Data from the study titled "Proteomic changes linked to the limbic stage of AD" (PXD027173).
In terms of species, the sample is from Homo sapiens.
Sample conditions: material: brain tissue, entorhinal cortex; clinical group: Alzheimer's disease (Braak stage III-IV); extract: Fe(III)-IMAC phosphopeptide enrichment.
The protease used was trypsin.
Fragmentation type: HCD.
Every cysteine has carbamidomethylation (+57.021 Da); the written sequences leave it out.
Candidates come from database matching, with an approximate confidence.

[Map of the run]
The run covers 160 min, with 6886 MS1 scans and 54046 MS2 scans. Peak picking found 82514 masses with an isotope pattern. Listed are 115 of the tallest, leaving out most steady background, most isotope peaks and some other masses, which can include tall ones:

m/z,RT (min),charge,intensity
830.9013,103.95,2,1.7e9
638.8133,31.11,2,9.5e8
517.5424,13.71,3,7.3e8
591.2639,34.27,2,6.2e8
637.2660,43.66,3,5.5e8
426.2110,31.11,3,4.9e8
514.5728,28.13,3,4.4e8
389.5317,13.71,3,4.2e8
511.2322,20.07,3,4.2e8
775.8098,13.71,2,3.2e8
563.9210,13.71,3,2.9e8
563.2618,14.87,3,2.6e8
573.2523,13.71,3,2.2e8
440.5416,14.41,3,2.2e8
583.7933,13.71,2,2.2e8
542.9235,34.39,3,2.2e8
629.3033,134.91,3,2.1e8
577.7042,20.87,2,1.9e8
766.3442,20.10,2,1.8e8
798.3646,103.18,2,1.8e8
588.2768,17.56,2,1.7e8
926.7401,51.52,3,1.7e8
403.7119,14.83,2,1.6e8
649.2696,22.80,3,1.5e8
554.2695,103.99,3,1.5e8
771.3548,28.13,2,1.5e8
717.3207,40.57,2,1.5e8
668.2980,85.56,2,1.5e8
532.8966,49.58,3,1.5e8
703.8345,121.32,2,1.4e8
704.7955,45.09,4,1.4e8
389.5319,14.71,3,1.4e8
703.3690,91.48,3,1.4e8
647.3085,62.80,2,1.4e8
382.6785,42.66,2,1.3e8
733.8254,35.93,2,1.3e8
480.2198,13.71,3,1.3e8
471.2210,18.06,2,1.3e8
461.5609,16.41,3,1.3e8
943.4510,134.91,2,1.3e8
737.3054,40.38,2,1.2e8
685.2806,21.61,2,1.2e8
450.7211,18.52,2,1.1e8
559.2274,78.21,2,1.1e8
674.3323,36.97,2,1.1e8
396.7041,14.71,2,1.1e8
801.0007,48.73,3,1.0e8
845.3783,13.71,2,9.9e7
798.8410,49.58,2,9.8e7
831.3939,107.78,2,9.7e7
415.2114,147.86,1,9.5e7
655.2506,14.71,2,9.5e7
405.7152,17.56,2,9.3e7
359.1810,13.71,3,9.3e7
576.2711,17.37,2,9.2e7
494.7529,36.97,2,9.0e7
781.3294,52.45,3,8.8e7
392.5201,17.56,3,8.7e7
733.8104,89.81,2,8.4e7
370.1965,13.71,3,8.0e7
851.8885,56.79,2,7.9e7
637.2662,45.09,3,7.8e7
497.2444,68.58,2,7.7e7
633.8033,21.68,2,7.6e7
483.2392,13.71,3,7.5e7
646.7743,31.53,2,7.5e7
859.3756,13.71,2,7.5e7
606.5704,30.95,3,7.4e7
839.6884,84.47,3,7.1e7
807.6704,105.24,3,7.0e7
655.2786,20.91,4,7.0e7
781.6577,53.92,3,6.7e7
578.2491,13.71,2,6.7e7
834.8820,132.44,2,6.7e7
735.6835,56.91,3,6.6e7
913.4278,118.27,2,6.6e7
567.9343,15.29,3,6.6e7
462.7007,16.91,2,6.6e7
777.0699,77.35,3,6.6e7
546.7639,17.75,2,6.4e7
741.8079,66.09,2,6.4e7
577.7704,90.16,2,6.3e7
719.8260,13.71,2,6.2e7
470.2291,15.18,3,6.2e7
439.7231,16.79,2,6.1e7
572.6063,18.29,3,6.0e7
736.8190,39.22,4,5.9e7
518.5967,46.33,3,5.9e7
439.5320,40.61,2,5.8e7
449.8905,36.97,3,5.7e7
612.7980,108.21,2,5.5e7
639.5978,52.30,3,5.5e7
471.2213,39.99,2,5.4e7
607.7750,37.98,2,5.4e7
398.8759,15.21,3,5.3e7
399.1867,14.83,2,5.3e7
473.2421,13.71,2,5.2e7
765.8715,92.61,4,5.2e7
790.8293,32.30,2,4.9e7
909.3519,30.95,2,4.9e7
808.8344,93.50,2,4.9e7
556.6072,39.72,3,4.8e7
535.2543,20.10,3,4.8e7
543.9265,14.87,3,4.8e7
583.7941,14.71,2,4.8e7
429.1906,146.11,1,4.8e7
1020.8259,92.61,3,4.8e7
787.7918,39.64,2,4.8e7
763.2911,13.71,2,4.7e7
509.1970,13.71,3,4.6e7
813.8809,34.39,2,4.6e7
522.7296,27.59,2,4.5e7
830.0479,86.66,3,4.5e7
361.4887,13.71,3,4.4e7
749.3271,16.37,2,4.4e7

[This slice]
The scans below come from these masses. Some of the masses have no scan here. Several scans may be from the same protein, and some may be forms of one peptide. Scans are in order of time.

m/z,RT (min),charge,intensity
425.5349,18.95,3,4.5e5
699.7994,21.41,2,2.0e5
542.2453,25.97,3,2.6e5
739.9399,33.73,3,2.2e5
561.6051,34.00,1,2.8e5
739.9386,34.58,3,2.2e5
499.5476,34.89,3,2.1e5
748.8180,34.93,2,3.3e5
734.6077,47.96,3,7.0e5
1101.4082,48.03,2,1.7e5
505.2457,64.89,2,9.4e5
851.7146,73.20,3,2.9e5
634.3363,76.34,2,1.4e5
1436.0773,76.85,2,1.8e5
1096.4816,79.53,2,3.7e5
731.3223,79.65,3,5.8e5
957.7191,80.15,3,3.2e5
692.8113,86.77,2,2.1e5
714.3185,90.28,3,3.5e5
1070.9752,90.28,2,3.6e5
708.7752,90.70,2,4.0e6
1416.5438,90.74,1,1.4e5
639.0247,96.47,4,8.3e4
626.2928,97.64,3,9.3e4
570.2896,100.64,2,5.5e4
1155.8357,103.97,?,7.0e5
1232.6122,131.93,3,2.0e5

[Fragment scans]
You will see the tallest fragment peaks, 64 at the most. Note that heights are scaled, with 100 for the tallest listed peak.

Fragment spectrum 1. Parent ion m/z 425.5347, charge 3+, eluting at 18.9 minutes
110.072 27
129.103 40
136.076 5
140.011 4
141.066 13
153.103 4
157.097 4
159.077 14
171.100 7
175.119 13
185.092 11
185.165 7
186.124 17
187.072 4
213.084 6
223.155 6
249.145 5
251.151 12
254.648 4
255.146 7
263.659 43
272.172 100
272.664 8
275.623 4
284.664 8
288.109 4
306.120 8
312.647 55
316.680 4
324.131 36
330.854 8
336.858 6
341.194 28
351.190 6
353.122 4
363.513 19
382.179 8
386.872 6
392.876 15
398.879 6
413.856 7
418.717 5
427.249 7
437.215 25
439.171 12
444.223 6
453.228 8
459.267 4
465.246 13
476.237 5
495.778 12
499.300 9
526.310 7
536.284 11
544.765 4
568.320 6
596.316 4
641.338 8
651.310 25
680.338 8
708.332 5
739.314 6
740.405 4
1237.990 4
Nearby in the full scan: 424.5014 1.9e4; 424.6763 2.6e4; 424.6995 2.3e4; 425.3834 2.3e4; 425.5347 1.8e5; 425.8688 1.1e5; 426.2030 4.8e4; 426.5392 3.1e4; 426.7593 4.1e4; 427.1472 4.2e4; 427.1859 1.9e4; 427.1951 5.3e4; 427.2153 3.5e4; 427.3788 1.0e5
Peak identities:
ion	m/z
y1 +R	175.12
y2 +P	272.17
y3 +S[+79.9663]	439.17
y5++ +GK	312.65
y6 +D	739.31
y8++ +LV	476.24
y9++ +H	544.77
y9+++	363.51
b2 +GE	187.07
b3 +H	324.13
b4 +L	437.22
b5 +V	536.28
b6 +D	651.31
b7 +G	708.33
b8++ +K	418.72
y2-NH3	255.15
y3-H3PO4	341.19
y3-H3PO4++	171.10
y4-NH3++	275.62
y5-H3PO4	526.31
y5-H3PO4++	263.66
y6-H3PO4	641.34
y7-H3PO4	740.41
y8-H3PO4++	427.25
y9-H3PO4++	495.78
b3-H2O	306.12
b9-H3PO4++	453.23
a2	159.08
a7	680.34
precursor-H3PO4+++	392.88
GK internal	186.12
HL-CO internal	223.16
HL internal	251.15
GKS[+79.9663] internal	353.12
HLVD internal	465.25
imm(H)	110.07
Candidates:
1. GEHLVDGKS[+79.9663]PR, 99%
From: Ras-specific guanine nucleotide-releasing factor 2 (RASGRF2, O14827)

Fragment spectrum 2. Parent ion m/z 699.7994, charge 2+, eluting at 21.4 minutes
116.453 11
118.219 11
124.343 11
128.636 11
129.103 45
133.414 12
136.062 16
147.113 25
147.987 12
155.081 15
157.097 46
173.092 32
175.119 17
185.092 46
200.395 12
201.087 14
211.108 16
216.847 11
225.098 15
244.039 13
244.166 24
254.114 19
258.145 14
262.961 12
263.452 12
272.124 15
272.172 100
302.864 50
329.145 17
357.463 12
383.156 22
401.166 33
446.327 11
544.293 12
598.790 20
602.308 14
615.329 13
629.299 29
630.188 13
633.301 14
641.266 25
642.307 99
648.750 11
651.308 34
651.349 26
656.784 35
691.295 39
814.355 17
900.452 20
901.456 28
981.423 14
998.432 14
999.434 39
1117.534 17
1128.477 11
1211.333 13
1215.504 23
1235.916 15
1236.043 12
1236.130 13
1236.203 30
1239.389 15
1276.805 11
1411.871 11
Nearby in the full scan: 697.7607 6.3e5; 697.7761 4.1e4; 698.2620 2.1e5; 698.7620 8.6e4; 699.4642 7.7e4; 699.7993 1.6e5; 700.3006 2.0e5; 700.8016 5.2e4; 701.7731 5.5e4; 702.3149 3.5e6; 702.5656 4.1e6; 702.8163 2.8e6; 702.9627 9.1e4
Peak identities:
ion	m/z
y1 +R	175.12
y2 +P	272.17
y5 +TTS[+79.9663]	641.27
y9	998.43
b2 +SP	185.09
b3 +S	272.12
b4 +E	401.17
y9-H3PO4	900.45
b3-H2O	254.11
b4-H2O	383.16
a2	157.10
Candidates:
1. SPSEGQTATTS[+79.9663]PR, 85%
2. SPSEGQTAT[+79.9663]TSPR, 5%
The fragments leave the site open.
From: Adenomatous polyposis coli protein (APC, P25054)

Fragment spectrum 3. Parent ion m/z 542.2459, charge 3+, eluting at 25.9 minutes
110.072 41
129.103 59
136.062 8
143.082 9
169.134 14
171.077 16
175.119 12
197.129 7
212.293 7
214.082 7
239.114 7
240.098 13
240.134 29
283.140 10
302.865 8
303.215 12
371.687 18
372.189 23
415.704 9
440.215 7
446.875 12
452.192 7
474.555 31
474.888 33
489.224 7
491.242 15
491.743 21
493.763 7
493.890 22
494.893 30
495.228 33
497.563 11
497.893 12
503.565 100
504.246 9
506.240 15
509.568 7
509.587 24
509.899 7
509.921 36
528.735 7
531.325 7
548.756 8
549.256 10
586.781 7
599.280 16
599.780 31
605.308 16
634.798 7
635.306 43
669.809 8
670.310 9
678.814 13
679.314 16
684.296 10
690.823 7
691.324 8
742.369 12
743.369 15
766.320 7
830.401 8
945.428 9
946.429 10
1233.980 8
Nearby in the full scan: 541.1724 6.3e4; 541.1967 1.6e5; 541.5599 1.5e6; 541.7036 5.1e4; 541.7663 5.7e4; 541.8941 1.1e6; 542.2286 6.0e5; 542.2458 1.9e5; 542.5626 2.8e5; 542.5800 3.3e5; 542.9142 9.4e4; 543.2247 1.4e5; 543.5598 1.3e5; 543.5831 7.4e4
Peak identities:
ion	m/z
y2 +RK	303.22
y4 +LD	531.33
y11++	684.30
y1-H2O	129.10
y7-H3PO4	830.40
y7-H3PO4++	415.70
y8-H3PO4	945.43
y10-H3PO4++	586.78
y11-H3PO4++	635.31
b2-H2O	240.13
b12-H3PO4++	690.82
precursor-H3PO4+++	509.59
precursor-H3PO4+++ 13C	509.92
b12-H3PO4++ 13C	691.32
y8-H3PO4 13C	946.43
Candidates:
1. KEPVQDDS[+79.9663]DLDRK, 99%
From: Cytoplasmic dynein 1 intermediate chain 1 (DYNC1I1, O14576)

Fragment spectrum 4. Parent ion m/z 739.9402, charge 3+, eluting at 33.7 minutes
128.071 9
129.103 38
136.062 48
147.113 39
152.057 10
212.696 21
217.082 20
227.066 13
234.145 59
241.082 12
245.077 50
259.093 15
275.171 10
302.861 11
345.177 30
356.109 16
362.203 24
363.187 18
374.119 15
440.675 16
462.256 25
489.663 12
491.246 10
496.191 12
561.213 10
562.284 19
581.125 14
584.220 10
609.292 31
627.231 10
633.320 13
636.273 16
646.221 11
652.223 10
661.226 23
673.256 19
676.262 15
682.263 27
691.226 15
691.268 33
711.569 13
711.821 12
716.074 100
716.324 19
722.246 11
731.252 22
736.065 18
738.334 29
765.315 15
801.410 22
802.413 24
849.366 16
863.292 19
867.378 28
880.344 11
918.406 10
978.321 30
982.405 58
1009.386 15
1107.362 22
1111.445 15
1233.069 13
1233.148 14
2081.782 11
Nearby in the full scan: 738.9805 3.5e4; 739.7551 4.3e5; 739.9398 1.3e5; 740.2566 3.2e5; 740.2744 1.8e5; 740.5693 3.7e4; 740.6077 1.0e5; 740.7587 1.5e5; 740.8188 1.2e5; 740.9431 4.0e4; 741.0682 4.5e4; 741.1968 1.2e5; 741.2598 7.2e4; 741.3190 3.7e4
Peak identities:
ion	m/z
y1 +K	147.11
y2 +S	234.15
y3 +E	363.19
y4 +V	462.26
y5 +M[+15.9949]	609.29
y6 +E	738.33
y7 +E	867.38
y8 +D	982.41
y9 +E	1111.45
b7	863.29
b8 +D	978.32
b8++	489.66
b9 +E	1107.36
y1-H2O	129.10
y3-H2O	345.18
y7-H2O	849.37
y8-CH4SO	918.41
b6-H3PO4	636.27
b7-H3PO4	765.32
b8-H3PO4	880.34
b8-H3PO4++	440.68
b9-H3PO4	1009.39
b11-H3PO4++	627.23
EED-H2O internal	356.11
EED internal	374.12
Candidates:
1. ATHQS[+79.9663]EEDEEDEEM[+15.9949]VESK, 75%
2. AT[+79.9663]HQSEEDEEDEEM[+15.9949]VESK, 25%
The fragments leave the site open.
From: Cytoplasmic dynein 1 intermediate chain 1 (DYNC1I1, O14576)

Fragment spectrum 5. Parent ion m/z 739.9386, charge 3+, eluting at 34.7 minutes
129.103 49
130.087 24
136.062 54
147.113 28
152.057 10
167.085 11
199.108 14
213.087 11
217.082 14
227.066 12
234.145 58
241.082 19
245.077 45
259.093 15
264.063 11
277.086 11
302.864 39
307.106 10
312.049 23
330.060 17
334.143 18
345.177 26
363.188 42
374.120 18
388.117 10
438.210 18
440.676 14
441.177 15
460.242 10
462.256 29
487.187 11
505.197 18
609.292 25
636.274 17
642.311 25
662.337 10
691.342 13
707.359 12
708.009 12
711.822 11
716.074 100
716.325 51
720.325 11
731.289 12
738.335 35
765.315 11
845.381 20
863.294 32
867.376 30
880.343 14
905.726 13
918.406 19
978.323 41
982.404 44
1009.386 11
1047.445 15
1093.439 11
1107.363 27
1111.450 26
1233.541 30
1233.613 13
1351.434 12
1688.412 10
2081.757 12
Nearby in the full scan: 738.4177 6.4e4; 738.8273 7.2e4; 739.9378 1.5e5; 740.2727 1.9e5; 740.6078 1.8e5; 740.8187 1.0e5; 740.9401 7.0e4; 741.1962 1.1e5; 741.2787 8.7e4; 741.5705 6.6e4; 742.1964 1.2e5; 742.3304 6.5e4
Peak identities:
ion	m/z
y1 +K	147.11
y2 +S	234.15
y3 +E	363.19
y4 +V	462.26
y5 +M[+15.9949]	609.29
y6 +E	738.34
y7 +E	867.38
y8 +D	982.40
y9 +E	1111.45
b4	438.21
b7 +S[+79.9663]EE	863.29
b8 +D	978.32
b9 +E	1107.36
b11 +ED	1351.43
y1-H2O	129.10
y1-NH3	130.09
y3-H2O	345.18
y6-H2O	720.33
y8-CH4SO	918.41
y9-CH4SO	1047.45
y9-H2O	1093.44
b6-H3PO4	636.27
b7-H3PO4	765.32
b8-H3PO4	880.34
b8-H3PO4++	440.68
b9-H3PO4	1009.39
b9-H3PO4++	505.20
ES internal	217.08
ED-H2O internal	227.07
EE-H2O internal	241.08
ED internal	245.08
EE internal	259.09
EM[+15.9949] internal	277.09
EED internal	374.12
b8-H3PO4++ 13C	441.18
Candidates:
1. ATHQS[+79.9663]EEDEEDEEM[+15.9949]VESK, 98%
From: Cytoplasmic dynein 1 intermediate chain 1 (DYNC1I1, O14576)

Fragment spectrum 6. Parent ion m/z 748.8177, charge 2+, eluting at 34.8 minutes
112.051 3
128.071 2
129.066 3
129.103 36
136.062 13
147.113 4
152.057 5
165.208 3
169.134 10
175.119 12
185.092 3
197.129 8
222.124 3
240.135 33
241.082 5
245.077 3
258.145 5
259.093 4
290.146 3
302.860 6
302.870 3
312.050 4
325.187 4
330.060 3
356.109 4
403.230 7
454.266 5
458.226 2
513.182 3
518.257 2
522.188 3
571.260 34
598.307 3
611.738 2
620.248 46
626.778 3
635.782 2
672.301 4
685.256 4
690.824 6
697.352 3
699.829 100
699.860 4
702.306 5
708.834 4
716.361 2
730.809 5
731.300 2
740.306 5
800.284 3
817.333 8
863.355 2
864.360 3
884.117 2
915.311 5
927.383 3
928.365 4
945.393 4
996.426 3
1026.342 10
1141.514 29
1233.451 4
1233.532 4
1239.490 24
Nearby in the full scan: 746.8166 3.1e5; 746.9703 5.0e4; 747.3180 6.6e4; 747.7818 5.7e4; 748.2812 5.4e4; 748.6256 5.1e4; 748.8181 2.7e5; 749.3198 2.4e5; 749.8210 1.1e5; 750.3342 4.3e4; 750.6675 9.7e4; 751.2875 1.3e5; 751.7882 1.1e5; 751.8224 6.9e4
Relative to scan 3, this peptide measures about 128.10 Da lighter. Shifted by that mass, divided by the ion's charge: that scan's y2 to 175.12 (y1 here), y4 to 403.23 (y3 here), y11++ to 620.25 (y10++ here).
Peak identities:
ion	m/z
y1 +R	175.12
y2 +D	290.15
y3 +L	403.23
y4 +D	518.26
y5 +S[+79.9663]	685.26
y6 +D	800.28
y7 +D	915.31
y8++ +Q	522.19
y10 +PV	1239.49
y10++	620.25
b2 +KE	258.15
b4 +PV	454.27
b6 +QD	697.35
y6-H3PO4	702.31
y7-H3PO4	817.33
y8-H3PO4	945.39
y8-NH3	1026.34
y8-H2O++	513.18
y10-H3PO4	1141.51
y10-H3PO4++	571.26
y10-NH3++	611.74
y11-H3PO4++	635.78
b2-H2O	240.14
b9-H3PO4	996.43
precursor-H3PO4++	699.83
precursor-NH3++	740.31
PV-CO internal	169.13
PV internal	197.13
PVQ internal	325.19
Candidates:
1. KEPVQDDS[+79.9663]DLDR, 99%
From: Cytoplasmic dynein 1 intermediate chain 1 (DYNC1I1, O14576)

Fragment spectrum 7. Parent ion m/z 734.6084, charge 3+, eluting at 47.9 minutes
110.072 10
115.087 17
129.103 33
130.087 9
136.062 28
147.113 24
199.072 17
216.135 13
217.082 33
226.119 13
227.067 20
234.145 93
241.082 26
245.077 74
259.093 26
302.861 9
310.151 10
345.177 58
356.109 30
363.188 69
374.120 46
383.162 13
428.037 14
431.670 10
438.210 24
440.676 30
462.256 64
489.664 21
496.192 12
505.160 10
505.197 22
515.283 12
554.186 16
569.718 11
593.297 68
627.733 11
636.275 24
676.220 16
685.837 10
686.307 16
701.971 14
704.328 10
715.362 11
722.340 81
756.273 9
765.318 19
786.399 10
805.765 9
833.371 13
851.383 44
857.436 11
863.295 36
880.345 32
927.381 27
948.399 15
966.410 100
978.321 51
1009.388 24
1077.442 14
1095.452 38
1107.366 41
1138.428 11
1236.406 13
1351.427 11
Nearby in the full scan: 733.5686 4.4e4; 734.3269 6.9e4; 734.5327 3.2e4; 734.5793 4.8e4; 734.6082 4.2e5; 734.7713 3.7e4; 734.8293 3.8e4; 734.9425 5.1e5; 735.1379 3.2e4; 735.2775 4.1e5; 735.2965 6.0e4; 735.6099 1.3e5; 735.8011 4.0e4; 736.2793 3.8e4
Relative to scan 5, the neutral mass is about 15.99 Da lighter. The peaks in common include that scan's b7, b8, b9, b11, y1, y2, y3 and y4. Moved by the same mass: that scan's y5 to 593.30, y6 to 722.34, y7 to 851.38, y8 to 966.41, y9 to 1095.45.
Peak identities:
ion	m/z
y1 +K	147.11
y2 +S	234.15
y3 +E	363.19
y4 +V	462.26
y5 +M	593.30
y6 +E	722.34
y7 +E	851.38
y8 +D	966.41
y9 +E	1095.45
b3 +ATH	310.15
b4 +Q	438.21
b7 +S[+79.9663]EE	863.30
b8 +D	978.32
b8++	489.66
b9 +E	1107.37
b9++	554.19
b10 +E	1236.41
b11 +D	1351.43
b11++	676.22
y1-H2O	129.10
y1-NH3	130.09
y2-H2O	216.14
y3-H2O	345.18
y6-H2O	704.33
y7-H2O	833.37
y8-H2O	948.40
y9-H2O	1077.44
b6-H3PO4	636.28
b7-H3PO4	765.32
b7-H3PO4++	383.16
b8-H3PO4	880.35
b8-H3PO4++	440.68
b9-H3PO4	1009.39
b9-H3PO4++	505.20
b10-H3PO4	1138.43
b10-H3PO4++	569.72
b13-H3PO4++	756.27
ES-H2O internal	199.07
ES internal	217.08
ED-H2O internal	227.07
EE-H2O internal	241.08
ED internal	245.08
EE internal	259.09
EED-H2O internal	356.11
EED internal	374.12
DEEM internal	505.16
imm(H)	110.07
Candidates:
1. ATHQS[+79.9663]EEDEEDEEMVESK, 99%
From: Cytoplasmic dynein 1 intermediate chain 1 (DYNC1I1, O14576)

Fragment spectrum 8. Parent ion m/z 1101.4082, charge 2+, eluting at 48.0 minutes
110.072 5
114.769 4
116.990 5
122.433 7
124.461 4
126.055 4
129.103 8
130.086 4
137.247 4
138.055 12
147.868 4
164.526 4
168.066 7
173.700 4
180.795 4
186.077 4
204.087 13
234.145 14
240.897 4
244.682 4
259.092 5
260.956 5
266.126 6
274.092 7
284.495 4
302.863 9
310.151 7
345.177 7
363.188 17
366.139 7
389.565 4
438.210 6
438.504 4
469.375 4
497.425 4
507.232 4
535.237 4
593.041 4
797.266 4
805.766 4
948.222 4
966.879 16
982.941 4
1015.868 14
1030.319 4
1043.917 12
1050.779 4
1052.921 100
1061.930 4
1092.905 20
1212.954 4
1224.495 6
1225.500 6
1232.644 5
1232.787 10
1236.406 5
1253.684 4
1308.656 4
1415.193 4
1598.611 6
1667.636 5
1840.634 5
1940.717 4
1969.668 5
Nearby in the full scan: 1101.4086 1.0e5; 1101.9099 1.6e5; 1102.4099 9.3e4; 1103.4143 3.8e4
The same neutral mass as scan 7, at another charge and at about the same time. Shared peaks include that scan's b3, b4, b10, y2 and y3.
Peak identities:
ion	m/z
y2 +SK	234.15
y3 +E	363.19
y10	1224.50
b3 +ATH	310.15
b4 +Q	438.21
b10	1236.41
y1-H2O	129.10
y1-NH3	130.09
y3-H2O	345.18
b5-H3PO4	507.23
precursor-NH3++	1092.91
imm(H)	110.07
y10 13C	1225.50
Candidates:
1. ATHQS[+79.9663]EEDEEDEEMVESK, 90%
From: Cytoplasmic dynein 1 intermediate chain 1 (DYNC1I1, O14576)

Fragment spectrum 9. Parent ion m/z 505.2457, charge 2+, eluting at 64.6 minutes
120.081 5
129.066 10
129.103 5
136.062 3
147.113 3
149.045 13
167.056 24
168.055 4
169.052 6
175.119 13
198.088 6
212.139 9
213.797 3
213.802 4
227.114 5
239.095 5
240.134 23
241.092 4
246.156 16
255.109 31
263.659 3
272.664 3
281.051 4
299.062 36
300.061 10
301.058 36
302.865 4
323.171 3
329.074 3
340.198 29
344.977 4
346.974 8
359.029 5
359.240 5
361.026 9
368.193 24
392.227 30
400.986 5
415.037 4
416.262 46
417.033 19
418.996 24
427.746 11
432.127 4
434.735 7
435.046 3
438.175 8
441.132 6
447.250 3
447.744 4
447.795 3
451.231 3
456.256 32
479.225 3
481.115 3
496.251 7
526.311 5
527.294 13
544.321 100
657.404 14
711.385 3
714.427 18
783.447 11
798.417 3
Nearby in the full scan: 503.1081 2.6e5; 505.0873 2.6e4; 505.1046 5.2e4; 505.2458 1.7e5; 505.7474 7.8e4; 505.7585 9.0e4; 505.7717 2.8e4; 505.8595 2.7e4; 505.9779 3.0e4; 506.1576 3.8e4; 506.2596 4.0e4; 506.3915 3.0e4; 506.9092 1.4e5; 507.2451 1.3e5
Peak identities:
ion	m/z
y1 +R	175.12
y2 +A	246.16
y3 +L	359.24
y4 +G	416.26
y5 +Q	544.32
y5++	272.66
y6 +I	657.40
y7 +G	714.43
b2 +GA	129.07
y5-NH3	527.29
y8-H3PO4	783.45
y8-H3PO4++	392.23
y9-H3PO4++	427.75
b3-H3PO4	198.09
b4-H3PO4	255.11
b5-H3PO4	368.19
b6-H3PO4	496.25
precursor-H3PO4++	456.26
Candidates:
1. GAS[+79.9663]GIQGLAR, 99%
From: Calcyphosin (CAPS, Q13938)

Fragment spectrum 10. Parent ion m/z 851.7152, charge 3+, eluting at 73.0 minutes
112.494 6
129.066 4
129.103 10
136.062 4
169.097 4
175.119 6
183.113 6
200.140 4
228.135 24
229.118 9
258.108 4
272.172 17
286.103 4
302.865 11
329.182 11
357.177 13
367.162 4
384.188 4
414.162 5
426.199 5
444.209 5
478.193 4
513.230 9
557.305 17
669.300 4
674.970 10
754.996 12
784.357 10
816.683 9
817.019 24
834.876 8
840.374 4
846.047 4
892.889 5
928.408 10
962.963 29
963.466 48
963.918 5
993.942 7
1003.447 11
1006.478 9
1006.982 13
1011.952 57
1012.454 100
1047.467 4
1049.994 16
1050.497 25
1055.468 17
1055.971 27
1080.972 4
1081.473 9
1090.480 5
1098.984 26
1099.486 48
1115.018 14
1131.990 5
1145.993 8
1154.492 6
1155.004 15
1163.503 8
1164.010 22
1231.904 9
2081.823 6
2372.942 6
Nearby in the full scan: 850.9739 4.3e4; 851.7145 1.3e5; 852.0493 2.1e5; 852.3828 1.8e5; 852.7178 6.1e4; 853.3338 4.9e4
Peak identities:
ion	m/z
y1 +R	175.12
y2 +P	272.17
y5 +PST	557.31
y11++	669.30
y13++ +TE	784.36
y14++ +T	834.88
y18++	1011.95
y19++ +S	1055.47
y20++ +S	1098.98
y21++ +E	1163.50
b2 +AG	129.07
b3 +V	228.14
b4 +E	357.18
b5 +S	444.21
y18-H3PO4++	962.96
y18-NH3++	1003.45
y19-H3PO4++	1006.48
y20-H3PO4++	1049.99
y20-NH3++	1090.48
y21-H2O++	1154.49
b5-H2O	426.20
b6-H2O	513.23
a3	200.14
a4	329.18
precursor-NH3+++	846.05
AAD internal	258.11
y18-H3PO4++ 13C	963.47
y19-H3PO4++ 13C	1006.98
y18++ 13C	1012.45
y20-H3PO4++ 13C	1050.50
y19++ 13C	1055.97
y20++ 13C	1099.49
Candidates:
1. AGVESSPAADTTELSPCRS[+79.9663]PSTPR, 55%
2. AGVESSPAADTTELS[+79.9663]PCRSPSTPR, 40%
The fragments leave the site open.
From: Ras-specific guanine nucleotide-releasing factor 2 (RASGRF2, O14827)

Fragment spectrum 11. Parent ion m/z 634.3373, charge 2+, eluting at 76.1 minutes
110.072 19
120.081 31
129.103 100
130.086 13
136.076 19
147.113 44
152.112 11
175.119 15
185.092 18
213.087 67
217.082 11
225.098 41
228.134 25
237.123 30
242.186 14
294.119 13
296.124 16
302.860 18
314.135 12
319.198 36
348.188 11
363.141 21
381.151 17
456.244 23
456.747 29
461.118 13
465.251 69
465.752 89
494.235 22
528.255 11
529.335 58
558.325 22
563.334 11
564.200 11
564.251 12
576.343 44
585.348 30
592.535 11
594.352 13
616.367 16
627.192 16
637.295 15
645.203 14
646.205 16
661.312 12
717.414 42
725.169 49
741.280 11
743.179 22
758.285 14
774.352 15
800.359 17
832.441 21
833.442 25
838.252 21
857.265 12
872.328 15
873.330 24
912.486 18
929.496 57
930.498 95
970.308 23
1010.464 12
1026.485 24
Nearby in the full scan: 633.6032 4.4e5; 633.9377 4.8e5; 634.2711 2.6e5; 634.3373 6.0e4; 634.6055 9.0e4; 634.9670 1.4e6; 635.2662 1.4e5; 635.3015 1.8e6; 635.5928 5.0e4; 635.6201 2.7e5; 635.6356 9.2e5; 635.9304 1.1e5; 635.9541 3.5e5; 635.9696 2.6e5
Peak identities:
ion	m/z
y1 +K	147.11
y3 +NS	348.19
y5 +PL	558.33
y9	1026.49
b2 +KL	242.19
y1-H2O	129.10
y1-NH3	130.09
precursor-H3PO4++	585.35
Candidates:
1. KLS[+79.9663]LTSPLNSK, 45%
2. KLSLTS[+79.9663]PLNSK, 30%
3. KLSLT[+79.9663]SPLNSK, 15%
The fragments leave the site open.
From: Ras-specific guanine nucleotide-releasing factor 2 (RASGRF2, O14827)

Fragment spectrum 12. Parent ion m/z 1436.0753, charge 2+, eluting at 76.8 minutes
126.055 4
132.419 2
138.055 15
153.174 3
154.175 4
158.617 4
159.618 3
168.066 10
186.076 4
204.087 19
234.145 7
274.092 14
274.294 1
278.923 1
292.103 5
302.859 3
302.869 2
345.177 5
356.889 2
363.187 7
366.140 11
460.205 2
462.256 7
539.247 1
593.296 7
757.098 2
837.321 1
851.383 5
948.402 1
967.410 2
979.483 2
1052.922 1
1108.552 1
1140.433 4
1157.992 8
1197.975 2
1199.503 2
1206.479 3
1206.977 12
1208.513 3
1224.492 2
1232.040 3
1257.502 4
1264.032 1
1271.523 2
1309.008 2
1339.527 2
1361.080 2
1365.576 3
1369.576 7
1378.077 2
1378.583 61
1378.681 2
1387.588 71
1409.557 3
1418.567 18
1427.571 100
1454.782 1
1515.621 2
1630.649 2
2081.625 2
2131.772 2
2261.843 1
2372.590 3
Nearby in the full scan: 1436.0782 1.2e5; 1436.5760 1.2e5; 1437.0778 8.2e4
Against scan 7, the neutral mass is about 669.33 Da heavier. Shared peaks include scan 7's y2, y3, y4, y5 and y7. Moved by the same mass: that scan's b3 to 979.48 (b9 here).
Peak identities:
ion	m/z
y2 +SK	234.15
y3 +E	363.19
y4 +V	462.26
y5 +M	593.30
y7 +EE	851.38
y10 +EED	1224.49
y11 +D	1339.53
y20++	1206.48
b4	460.21
b9	979.48
y3-H2O	345.18
y8-H2O	948.40
b5-H2O	539.25
b19-NH3	2261.84
precursor-NH3++	1427.57
Candidates:
1. ETQTPLATHQS[+79.9663]EEDEEDEEMVESK, 90%
From: Cytoplasmic dynein 1 intermediate chain 1 (DYNC1I1, O14576)

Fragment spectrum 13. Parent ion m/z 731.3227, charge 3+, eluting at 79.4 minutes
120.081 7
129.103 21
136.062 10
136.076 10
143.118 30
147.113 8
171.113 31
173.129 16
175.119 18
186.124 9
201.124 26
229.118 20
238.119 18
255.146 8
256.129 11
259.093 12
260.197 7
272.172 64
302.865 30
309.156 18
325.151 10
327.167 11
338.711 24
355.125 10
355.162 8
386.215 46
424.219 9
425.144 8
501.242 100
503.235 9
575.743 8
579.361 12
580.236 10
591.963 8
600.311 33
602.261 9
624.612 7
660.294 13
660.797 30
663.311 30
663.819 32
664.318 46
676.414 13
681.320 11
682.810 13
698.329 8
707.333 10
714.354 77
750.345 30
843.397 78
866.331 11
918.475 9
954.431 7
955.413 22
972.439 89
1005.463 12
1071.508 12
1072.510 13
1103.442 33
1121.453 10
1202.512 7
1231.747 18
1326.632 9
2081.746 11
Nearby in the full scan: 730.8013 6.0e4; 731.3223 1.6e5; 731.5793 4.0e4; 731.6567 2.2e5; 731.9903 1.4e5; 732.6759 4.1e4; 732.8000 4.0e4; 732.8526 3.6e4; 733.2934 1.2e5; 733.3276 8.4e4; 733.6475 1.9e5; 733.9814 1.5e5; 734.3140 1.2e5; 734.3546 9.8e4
Peak identities:
ion	m/z
y1 +R	175.12
y2 +P	272.17
y3 +N	386.22
y4 +D	501.24
y5 +V	600.31
y6 +N	714.35
y7 +E	843.40
y8 +E	972.44
y9 +V	1071.51
y12 +PGT	1326.63
y12++	663.82
y13++ +S	707.33
b2 +GL	171.11
b4 +SS[+79.9663]	425.14
b8	866.33
b11 +PGT	1121.45
y2-NH3	255.15
y8-H2O	954.43
y8-NH3	955.41
y13-H2O++	698.33
b4-H3PO4	327.17
b5-H3PO4	424.22
b7-H3PO4	681.32
b11-H2O	1103.44
b12-H2O	1202.51
a2	143.12
LS-CO internal	173.13
LS internal	201.12
VE internal	229.12
PGT-H2O internal	238.12
PGT internal	256.13
EE internal	259.09
PEQ internal	355.16
y12++ 13C	664.32
y9 13C	1072.51
Candidates:
1. GLSS[+79.9663]PEQSPGTVEENVDNPR, 75%
2. GLS[+79.9663]SPEQSPGTVEENVDNPR, 20%
The fragments leave the site open.
From: Ras-specific guanine nucleotide-releasing factor 2 (RASGRF2, O14827)

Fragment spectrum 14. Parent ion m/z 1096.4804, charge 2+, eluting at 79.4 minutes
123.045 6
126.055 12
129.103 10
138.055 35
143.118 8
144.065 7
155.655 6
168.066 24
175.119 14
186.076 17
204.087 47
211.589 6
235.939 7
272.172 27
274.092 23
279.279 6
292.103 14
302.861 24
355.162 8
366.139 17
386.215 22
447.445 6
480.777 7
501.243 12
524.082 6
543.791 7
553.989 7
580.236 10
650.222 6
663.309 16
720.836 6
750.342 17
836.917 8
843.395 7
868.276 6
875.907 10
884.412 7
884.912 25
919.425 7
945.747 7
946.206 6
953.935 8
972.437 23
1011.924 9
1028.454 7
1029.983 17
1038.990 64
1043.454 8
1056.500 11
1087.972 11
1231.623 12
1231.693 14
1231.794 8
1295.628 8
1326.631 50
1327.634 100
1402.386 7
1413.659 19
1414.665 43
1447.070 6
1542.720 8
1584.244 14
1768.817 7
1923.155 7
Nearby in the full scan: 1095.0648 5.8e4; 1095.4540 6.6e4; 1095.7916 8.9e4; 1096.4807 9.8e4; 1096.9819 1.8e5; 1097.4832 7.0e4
Peak identities:
ion	m/z
y1 +R	175.12
y2 +P	272.17
y3 +N	386.22
y4 +D	501.24
y7 +ENV	843.40
y8 +E	972.44
y12	1326.63
y13 +S	1413.66
y16++ +PEQ	884.41
a2	143.12
precursor-NH3++	1087.97
PEQ internal	355.16
Candidates:
1. GLSS[+79.9663]PEQSPGTVEENVDNPR, 75%
2. GLS[+79.9663]SPEQSPGTVEENVDNPR, 15%
The fragments leave the site open.
From: Ras-specific guanine nucleotide-releasing factor 2 (RASGRF2, O14827)

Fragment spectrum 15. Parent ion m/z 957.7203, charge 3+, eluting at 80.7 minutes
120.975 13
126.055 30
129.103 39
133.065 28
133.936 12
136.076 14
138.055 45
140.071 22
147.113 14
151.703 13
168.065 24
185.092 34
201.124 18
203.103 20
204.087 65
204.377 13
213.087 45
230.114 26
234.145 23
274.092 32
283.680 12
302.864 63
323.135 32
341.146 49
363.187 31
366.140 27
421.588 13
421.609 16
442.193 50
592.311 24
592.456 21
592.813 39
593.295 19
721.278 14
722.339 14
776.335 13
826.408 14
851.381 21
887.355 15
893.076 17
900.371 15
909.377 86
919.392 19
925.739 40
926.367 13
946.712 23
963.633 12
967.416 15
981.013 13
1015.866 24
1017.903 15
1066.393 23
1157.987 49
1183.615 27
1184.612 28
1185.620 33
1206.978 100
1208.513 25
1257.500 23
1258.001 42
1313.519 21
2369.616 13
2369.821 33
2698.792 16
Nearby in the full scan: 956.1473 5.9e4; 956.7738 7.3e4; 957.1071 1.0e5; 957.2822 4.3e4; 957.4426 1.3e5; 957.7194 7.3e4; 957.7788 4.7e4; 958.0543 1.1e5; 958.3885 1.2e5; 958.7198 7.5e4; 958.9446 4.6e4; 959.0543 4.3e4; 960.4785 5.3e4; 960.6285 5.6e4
Peak identities:
ion	m/z
y1 +K	147.11
y2 +S	234.15
y3 +E	363.19
y5 +MV	593.30
y6 +E	722.34
y7 +E	851.38
y1-H2O	129.10
y20-NH3++	1157.99
b2-H2O	213.09
b3-H2O	341.15
b4-H3PO4	442.19
b18-H2O++	1066.39
a2	203.10
Candidates:
1. ETQT[+79.9663]PLATHQSEEDEEDEEMVESK, 45%
2. ETQTPLATHQS[+79.9663]EEDEEDEEMVESK, 15%
3. ET[+79.9663]QTPLATHQSEEDEEDEEMVESK, 15%
4. ETQTPLAT[+79.9663]HQSEEDEEDEEMVESK, 10%
The fragments leave the site open.
From: Cytoplasmic dynein 1 intermediate chain 1 (DYNC1I1, O14576)

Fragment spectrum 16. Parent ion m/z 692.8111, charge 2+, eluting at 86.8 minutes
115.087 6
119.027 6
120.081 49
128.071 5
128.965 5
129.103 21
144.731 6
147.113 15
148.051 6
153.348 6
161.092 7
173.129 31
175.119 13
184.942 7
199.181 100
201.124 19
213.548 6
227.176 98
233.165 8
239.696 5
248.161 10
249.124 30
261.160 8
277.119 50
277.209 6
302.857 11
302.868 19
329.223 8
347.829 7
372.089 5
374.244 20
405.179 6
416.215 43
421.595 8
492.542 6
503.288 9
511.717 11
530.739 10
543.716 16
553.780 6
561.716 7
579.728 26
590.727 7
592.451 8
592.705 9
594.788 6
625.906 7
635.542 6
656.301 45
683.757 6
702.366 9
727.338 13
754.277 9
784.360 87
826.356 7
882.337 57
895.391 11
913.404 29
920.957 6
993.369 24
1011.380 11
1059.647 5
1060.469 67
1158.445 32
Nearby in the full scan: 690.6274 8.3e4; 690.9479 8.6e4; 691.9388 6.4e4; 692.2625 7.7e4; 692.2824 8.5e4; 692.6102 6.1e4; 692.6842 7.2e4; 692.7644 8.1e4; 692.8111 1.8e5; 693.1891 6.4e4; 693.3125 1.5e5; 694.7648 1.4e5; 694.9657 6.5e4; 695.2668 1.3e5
Peak identities:
ion	m/z
y1 +K	147.11
y4 +PGD	416.22
y7 +GS[+79.9663]N	754.28
y9 +GA	882.34
y10 +E	1011.38
y11 +F	1158.45
y11++	579.73
b2 +LL	227.18
b3 +F	374.24
b4 +E	503.29
y1-H2O	129.10
y7-H3PO4	656.30
y8-H3PO4	727.34
y9-H3PO4	784.36
y10-H3PO4	913.40
y10-H2O	993.37
y11-H3PO4	1060.47
y11-H3PO4++	530.74
a2	199.18
LF-CO internal	233.17
FE-CO internal	249.12
LF internal	261.16
FE internal	277.12
FEGA internal	405.18
imm(F)	120.08
Candidates:
1. LLFEGAGS[+79.9663]NPGDK, 99%
From: V-type proton ATPase subunit d 1 (ATP6V0D1, P61421)

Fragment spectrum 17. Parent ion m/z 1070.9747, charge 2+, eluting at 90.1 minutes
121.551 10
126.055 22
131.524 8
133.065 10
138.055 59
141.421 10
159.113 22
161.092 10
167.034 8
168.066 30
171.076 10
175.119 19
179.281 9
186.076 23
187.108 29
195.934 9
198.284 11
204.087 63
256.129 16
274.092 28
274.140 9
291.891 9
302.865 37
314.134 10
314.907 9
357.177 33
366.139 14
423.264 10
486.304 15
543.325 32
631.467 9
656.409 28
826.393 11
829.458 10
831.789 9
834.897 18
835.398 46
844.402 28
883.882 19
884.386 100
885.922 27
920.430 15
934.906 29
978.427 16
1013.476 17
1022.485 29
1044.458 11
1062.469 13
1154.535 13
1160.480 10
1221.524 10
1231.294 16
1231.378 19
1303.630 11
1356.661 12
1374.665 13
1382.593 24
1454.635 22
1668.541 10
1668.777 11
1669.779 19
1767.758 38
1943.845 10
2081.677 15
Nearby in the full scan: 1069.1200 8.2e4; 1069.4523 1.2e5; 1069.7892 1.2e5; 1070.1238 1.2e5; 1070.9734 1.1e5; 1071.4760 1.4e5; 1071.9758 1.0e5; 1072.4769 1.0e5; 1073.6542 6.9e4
Peak identities:
ion	m/z
y1 +R	175.12
y4 +PLT	486.30
y5 +G	543.33
y6 +L	656.41
y13	1382.59
y17++	883.88
b2 +SV	187.11
b3 +S	274.14
y9-NH3	978.43
y11-NH3	1221.52
y17-H3PO4	1668.78
y17-H3PO4++	834.90
b3-H2O	256.13
b4-H2O	357.18
a2	159.11
precursor-NH3++	1062.47
PSE internal	314.13
y17-H3PO4 13C	1669.78
Candidates:
1. SVSTPSEAGSQDS[+79.9663]GDLGPLTR, 85%
From: Cytoplasmic dynein 1 intermediate chain 1 (DYNC1I1, O14576)

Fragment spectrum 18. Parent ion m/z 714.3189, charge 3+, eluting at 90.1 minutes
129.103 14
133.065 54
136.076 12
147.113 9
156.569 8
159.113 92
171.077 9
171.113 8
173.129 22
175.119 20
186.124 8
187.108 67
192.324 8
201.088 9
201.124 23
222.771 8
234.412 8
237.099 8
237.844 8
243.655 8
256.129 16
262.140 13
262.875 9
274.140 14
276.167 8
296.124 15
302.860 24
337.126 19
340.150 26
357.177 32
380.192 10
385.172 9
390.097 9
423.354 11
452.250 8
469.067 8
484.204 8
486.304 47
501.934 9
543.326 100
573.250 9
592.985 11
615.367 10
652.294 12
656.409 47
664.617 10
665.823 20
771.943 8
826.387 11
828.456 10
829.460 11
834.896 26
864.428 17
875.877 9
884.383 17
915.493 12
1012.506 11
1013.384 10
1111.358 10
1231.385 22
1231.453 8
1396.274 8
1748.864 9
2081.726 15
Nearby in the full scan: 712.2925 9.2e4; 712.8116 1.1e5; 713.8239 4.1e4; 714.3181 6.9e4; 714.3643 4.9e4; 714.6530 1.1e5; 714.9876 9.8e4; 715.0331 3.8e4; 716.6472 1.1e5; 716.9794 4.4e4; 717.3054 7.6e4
Same neutral mass as scan 17, at another charge and at about the same time. A modification may sit on another residue here, which would move the fragments between the two sites. The peaks in common include that scan's b2, b3, y1, y4, y5 and y6.
Peak identities:
ion	m/z
y1 +R	175.12
y2 +T	276.17
y4 +PL	486.30
y4++	243.66
y5 +G	543.33
y6 +L	656.41
y8 +GD	828.46
y9 +S	915.49
b2 +SV	187.11
b3 +S	274.14
y3-H2O++	186.12
y10-H2O	1012.51
y17-H3PO4++	834.90
b3-H2O	256.13
b4-H2O	357.18
a2	159.11
LG internal	171.11
EA internal	201.09
PSEA internal	385.17
y8 13C	829.46
Candidates:
1. SVSTPSEAGS[+79.9663]QDSGDLGPLTR, 50%
2. SVSTPSEAGSQDS[+79.9663]GDLGPLTR, 20%
3. SVSTPS[+79.9663]EAGSQDSGDLGPLTR, 20%
The fragments leave the site open.
From: Cytoplasmic dynein 1 intermediate chain 1 (DYNC1I1, O14576)

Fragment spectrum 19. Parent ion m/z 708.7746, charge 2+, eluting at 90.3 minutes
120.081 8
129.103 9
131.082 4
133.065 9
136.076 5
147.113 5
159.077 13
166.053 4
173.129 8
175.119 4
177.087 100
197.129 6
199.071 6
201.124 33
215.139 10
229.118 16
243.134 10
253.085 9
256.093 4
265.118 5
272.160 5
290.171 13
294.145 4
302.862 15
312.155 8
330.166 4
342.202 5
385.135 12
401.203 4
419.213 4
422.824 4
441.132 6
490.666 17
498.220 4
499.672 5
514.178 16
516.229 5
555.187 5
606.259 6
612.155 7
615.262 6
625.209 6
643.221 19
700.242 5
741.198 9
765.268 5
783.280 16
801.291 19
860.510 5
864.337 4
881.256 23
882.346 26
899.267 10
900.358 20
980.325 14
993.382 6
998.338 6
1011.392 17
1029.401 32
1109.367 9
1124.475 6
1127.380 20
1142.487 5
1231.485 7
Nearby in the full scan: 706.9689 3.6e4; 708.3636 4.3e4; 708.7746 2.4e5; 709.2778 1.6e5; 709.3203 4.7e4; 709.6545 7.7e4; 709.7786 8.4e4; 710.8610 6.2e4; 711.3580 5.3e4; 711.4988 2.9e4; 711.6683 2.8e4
Peak identities:
ion	m/z
y2 +SA	177.09
y3 +L	290.17
y4 +E	419.21
b5	612.16
b6 +E	741.20
b8 +GT	899.27
b9 +V	998.34
b10 +E	1127.38
y3-H2O	272.16
y4-H2O	401.20
b3-H3PO4	256.09
b4-H3PO4	385.14
b5-H3PO4	514.18
b6-H3PO4	643.22
b7-H3PO4	700.24
b8-H3PO4	801.29
b8-H2O	881.26
b9-H3PO4	900.36
b9-H2O	980.33
b10-H3PO4	1029.40
b10-H2O	1109.37
b11-H3PO4	1142.49
a2	159.08
TV-CO internal	173.13
TV internal	201.12
EL-CO internal	215.14
VE internal	229.12
EL internal	243.13
TVE-H2O internal	312.16
TVE internal	330.17
VEL internal	342.20
Candidates:
1. ADS[+79.9663]EEEGTVELSA, 99%
From: Cytoplasmic dynein 1 intermediate chain 1 (DYNC1I1, O14576)

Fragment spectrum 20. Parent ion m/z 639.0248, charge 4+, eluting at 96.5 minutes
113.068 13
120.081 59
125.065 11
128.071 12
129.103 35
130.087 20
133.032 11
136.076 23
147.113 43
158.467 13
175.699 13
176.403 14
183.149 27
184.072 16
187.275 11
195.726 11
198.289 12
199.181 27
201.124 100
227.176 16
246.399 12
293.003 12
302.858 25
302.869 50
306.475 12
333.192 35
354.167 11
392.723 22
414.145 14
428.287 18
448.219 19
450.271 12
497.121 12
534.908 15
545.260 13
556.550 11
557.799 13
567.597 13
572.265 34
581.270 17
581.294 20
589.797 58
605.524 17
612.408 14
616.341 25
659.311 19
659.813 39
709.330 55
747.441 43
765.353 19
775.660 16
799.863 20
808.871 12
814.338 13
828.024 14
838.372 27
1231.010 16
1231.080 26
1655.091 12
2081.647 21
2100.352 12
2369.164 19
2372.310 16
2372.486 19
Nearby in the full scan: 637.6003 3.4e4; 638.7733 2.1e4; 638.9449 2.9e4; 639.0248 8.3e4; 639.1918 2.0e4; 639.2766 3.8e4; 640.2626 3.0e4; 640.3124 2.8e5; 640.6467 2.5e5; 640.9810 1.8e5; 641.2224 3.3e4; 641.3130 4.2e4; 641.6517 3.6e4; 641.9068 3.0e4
Peak identities:
ion	m/z
y1 +K	147.11
y2 +W	333.19
y3 +D	448.22
y5 +NF	709.33
y6 +E	838.37
b14++	814.34
y1-H2O	129.10
y1-NH3	130.09
b12-H3PO4++	659.31
b14-H3PO4++	765.35
b15-H3PO4++	808.87
a2	201.12
imm(F)	120.08
b12-H3PO4++ 13C	659.81
Candidates:
1. DIQRPDSEHGLS[+79.9663]PDSENFDWK via the M+1 peak, 60%
2. DIQRPDS[+79.9663]EHGLSPDSENFDWK via the M+1 peak, 25%
The fragments leave the site open.
From: Adenomatous polyposis coli protein (APC, P25054)

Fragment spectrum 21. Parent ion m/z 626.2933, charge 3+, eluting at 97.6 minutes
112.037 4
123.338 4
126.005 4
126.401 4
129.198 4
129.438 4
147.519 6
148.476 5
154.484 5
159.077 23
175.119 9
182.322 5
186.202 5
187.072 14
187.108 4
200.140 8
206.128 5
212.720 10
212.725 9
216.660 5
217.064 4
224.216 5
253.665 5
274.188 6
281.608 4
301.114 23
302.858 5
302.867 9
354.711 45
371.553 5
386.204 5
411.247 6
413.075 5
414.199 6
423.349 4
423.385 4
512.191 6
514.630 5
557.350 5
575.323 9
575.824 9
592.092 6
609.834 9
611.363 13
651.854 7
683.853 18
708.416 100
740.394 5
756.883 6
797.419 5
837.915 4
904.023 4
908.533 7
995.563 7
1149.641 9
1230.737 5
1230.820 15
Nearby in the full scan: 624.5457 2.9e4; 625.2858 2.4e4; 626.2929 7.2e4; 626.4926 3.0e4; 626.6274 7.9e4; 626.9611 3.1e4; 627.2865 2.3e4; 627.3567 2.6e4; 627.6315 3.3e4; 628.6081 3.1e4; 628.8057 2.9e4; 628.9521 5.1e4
Peak identities:
ion	m/z
y1 +R	175.12
y2 +V	274.19
y3 +H	411.25
y3++	206.13
y5 +SL	611.36
y6 +P	708.42
y6++	354.71
y8 +SL	908.53
y9 +S	995.56
y11 +PG	1149.64
y11++	575.32
b2 +DA	187.07
b3 +N	301.11
b4 +I	414.20
y12-H3PO4++	609.83
a2	159.08
a4	386.20
y11++ 13C	575.82
Candidates:
1. DANIM[+15.9949]S[+79.9663]PGSSLPSLHVR, 99%
From: Adenomatous polyposis coli protein (APC, P25054)

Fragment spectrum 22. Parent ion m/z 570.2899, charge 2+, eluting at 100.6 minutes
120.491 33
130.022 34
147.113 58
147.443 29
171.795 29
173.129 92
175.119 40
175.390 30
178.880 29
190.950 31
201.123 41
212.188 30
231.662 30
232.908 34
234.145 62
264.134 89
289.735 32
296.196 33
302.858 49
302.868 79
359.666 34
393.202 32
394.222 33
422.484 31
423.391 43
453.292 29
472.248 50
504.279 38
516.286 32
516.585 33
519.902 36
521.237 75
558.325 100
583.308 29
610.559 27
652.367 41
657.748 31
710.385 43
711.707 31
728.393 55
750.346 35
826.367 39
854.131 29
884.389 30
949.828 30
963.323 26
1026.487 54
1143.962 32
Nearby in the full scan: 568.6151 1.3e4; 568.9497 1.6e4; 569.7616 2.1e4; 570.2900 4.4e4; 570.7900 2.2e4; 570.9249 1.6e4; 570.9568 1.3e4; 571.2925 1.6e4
Peak identities:
ion	m/z
y1 +K	147.11
y2 +S	234.15
y5 +PLN	558.33
y7 +TS[+79.9663]	826.37
y9 +SL	1026.49
b2 +LS	201.12
y7-H3PO4	728.39
b3-H2O	296.20
a2	173.13
Candidates:
1. LSLTS[+79.9663]PLNSK, 80%
2. LSLT[+79.9663]SPLNSK, 20%
The fragments leave the site open.
From: Ras-specific guanine nucleotide-releasing factor 2 (RASGRF2, O14827)

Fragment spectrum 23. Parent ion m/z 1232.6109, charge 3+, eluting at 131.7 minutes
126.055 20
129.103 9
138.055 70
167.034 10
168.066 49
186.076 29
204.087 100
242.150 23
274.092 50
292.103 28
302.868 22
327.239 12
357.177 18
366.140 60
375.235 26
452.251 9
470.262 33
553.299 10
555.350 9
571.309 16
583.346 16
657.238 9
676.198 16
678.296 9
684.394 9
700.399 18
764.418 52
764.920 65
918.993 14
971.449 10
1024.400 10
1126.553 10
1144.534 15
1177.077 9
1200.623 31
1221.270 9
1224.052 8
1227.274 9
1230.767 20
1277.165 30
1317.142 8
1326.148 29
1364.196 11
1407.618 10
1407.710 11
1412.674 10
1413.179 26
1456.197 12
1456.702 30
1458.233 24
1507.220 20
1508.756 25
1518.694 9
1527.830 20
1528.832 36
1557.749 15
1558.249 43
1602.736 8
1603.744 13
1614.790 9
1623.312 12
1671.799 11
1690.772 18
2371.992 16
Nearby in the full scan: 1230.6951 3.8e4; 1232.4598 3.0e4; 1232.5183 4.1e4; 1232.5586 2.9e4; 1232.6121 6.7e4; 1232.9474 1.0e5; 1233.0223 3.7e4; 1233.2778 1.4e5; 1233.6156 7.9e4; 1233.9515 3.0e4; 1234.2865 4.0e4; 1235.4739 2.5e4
Peak identities:
ion	m/z
y3 +LSR	375.24
y6 +PLD	700.40
y14	1527.83
y14++	764.42
y27++	1412.67
y28++ +S	1456.20
b3 +IGA	242.15
b5 +LD	470.26
b6 +L	583.35
b7 +T	684.39
y25-NH3++	1317.14
b5-H2O	452.25
a6	555.35
y14++ 13C	764.92
y27++ 13C	1413.18
y28++ 13C	1456.70
y14 13C	1528.83
Candidates:
1. IGALDLTTSSSPTTTTQSPAAS[+79.9663]PPPHTGQIPLDLSR, 50%
2. IGALDLTTSSSPTTTTQS[+79.9663]PAASPPPHTGQIPLDLSR, 20%
3. IGALDLTTSSS[+79.9663]PTTTTQSPAASPPPHTGQIPLDLSR, 10%
The fragments leave the site open.
From: Ras-specific guanine nucleotide-releasing factor 2 (RASGRF2, O14827), if the peptide is right

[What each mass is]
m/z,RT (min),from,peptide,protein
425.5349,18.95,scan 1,GEHLVDGKS[+79.9663]PR,RASGRF2
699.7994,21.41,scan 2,SPSEGQTATTS[+79.9663]PR (site uncertain),APC
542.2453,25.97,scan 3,KEPVQDDS[+79.9663]DLDRK,DYNC1I1
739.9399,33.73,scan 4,ATHQS[+79.9663]EEDEEDEEM[+15.9949]VESK (site uncertain),DYNC1I1
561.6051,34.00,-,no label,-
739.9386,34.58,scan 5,ATHQS[+79.9663]EEDEEDEEM[+15.9949]VESK,DYNC1I1
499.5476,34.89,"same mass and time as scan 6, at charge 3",KEPVQDDS[+79.9663]DLDR,DYNC1I1
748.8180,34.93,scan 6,KEPVQDDS[+79.9663]DLDR,DYNC1I1
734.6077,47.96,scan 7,ATHQS[+79.9663]EEDEEDEEMVESK,DYNC1I1
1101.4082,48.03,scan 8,ATHQS[+79.9663]EEDEEDEEMVESK,DYNC1I1
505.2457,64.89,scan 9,GAS[+79.9663]GIQGLAR,CAPS
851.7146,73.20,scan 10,AGVESSPAADTTELSPCRS[+79.9663]PSTPR (site uncertain),RASGRF2
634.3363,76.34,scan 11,KLS[+79.9663]LTSPLNSK (site uncertain),RASGRF2
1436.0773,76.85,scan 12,ETQTPLATHQS[+79.9663]EEDEEDEEMVESK,DYNC1I1
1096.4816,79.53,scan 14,GLSS[+79.9663]PEQSPGTVEENVDNPR (site uncertain),RASGRF2
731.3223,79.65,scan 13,GLSS[+79.9663]PEQSPGTVEENVDNPR (site uncertain),RASGRF2
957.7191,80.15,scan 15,ETQT[+79.9663]PLATHQSEEDEEDEEMVESK (site uncertain),DYNC1I1
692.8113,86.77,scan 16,LLFEGAGS[+79.9663]NPGDK,ATP6V0D1
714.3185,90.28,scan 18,SVSTPSEAGS[+79.9663]QDSGDLGPLTR (site uncertain),DYNC1I1
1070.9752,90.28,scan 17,SVSTPSEAGSQDS[+79.9663]GDLGPLTR,DYNC1I1
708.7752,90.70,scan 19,ADS[+79.9663]EEEGTVELSA,DYNC1I1
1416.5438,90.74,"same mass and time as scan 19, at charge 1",ADS[+79.9663]EEEGTVELSA,DYNC1I1
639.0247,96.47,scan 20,DIQRPDSEHGLS[+79.9663]PDSENFDWK via the M+1 peak (site uncertain),APC
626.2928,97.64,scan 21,DANIM[+15.9949]S[+79.9663]PGSSLPSLHVR,APC
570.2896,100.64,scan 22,LSLTS[+79.9663]PLNSK (site uncertain),RASGRF2
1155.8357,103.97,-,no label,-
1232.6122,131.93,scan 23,IGALDLTTSSSPTTTTQSPAAS[+79.9663]PPPHTGQIPLDLSR (only a guess),"RASGRF2, if the peptide is right"

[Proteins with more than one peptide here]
- Scans 1, 10, 11, 13, 14 and 22: 5 peptides of Ras-specific guanine nucleotide-releasing factor 2 (RASGRF2, O14827). These scans cover residues 710-720, 744-754, 791-810 and 834-857 of its 1237 residues. Scan 23 may belong here too.
- Scans 2, 20 and 21: 3 peptides of Adenomatous polyposis coli protein (APC, P25054). These scans cover residues 739-755, 2082-2102 and 2260-2272 of its 2843 residues.
- Scans 3, 4, 5, 6, 7, 8, 12, 15, 17, 18 and 19: 6 peptides of Cytoplasmic dynein 1 intermediate chain 1 (DYNC1I1, O14576). These scans cover residues 43-55, 102-122, 169-192 and 633-645 of its 645 residues.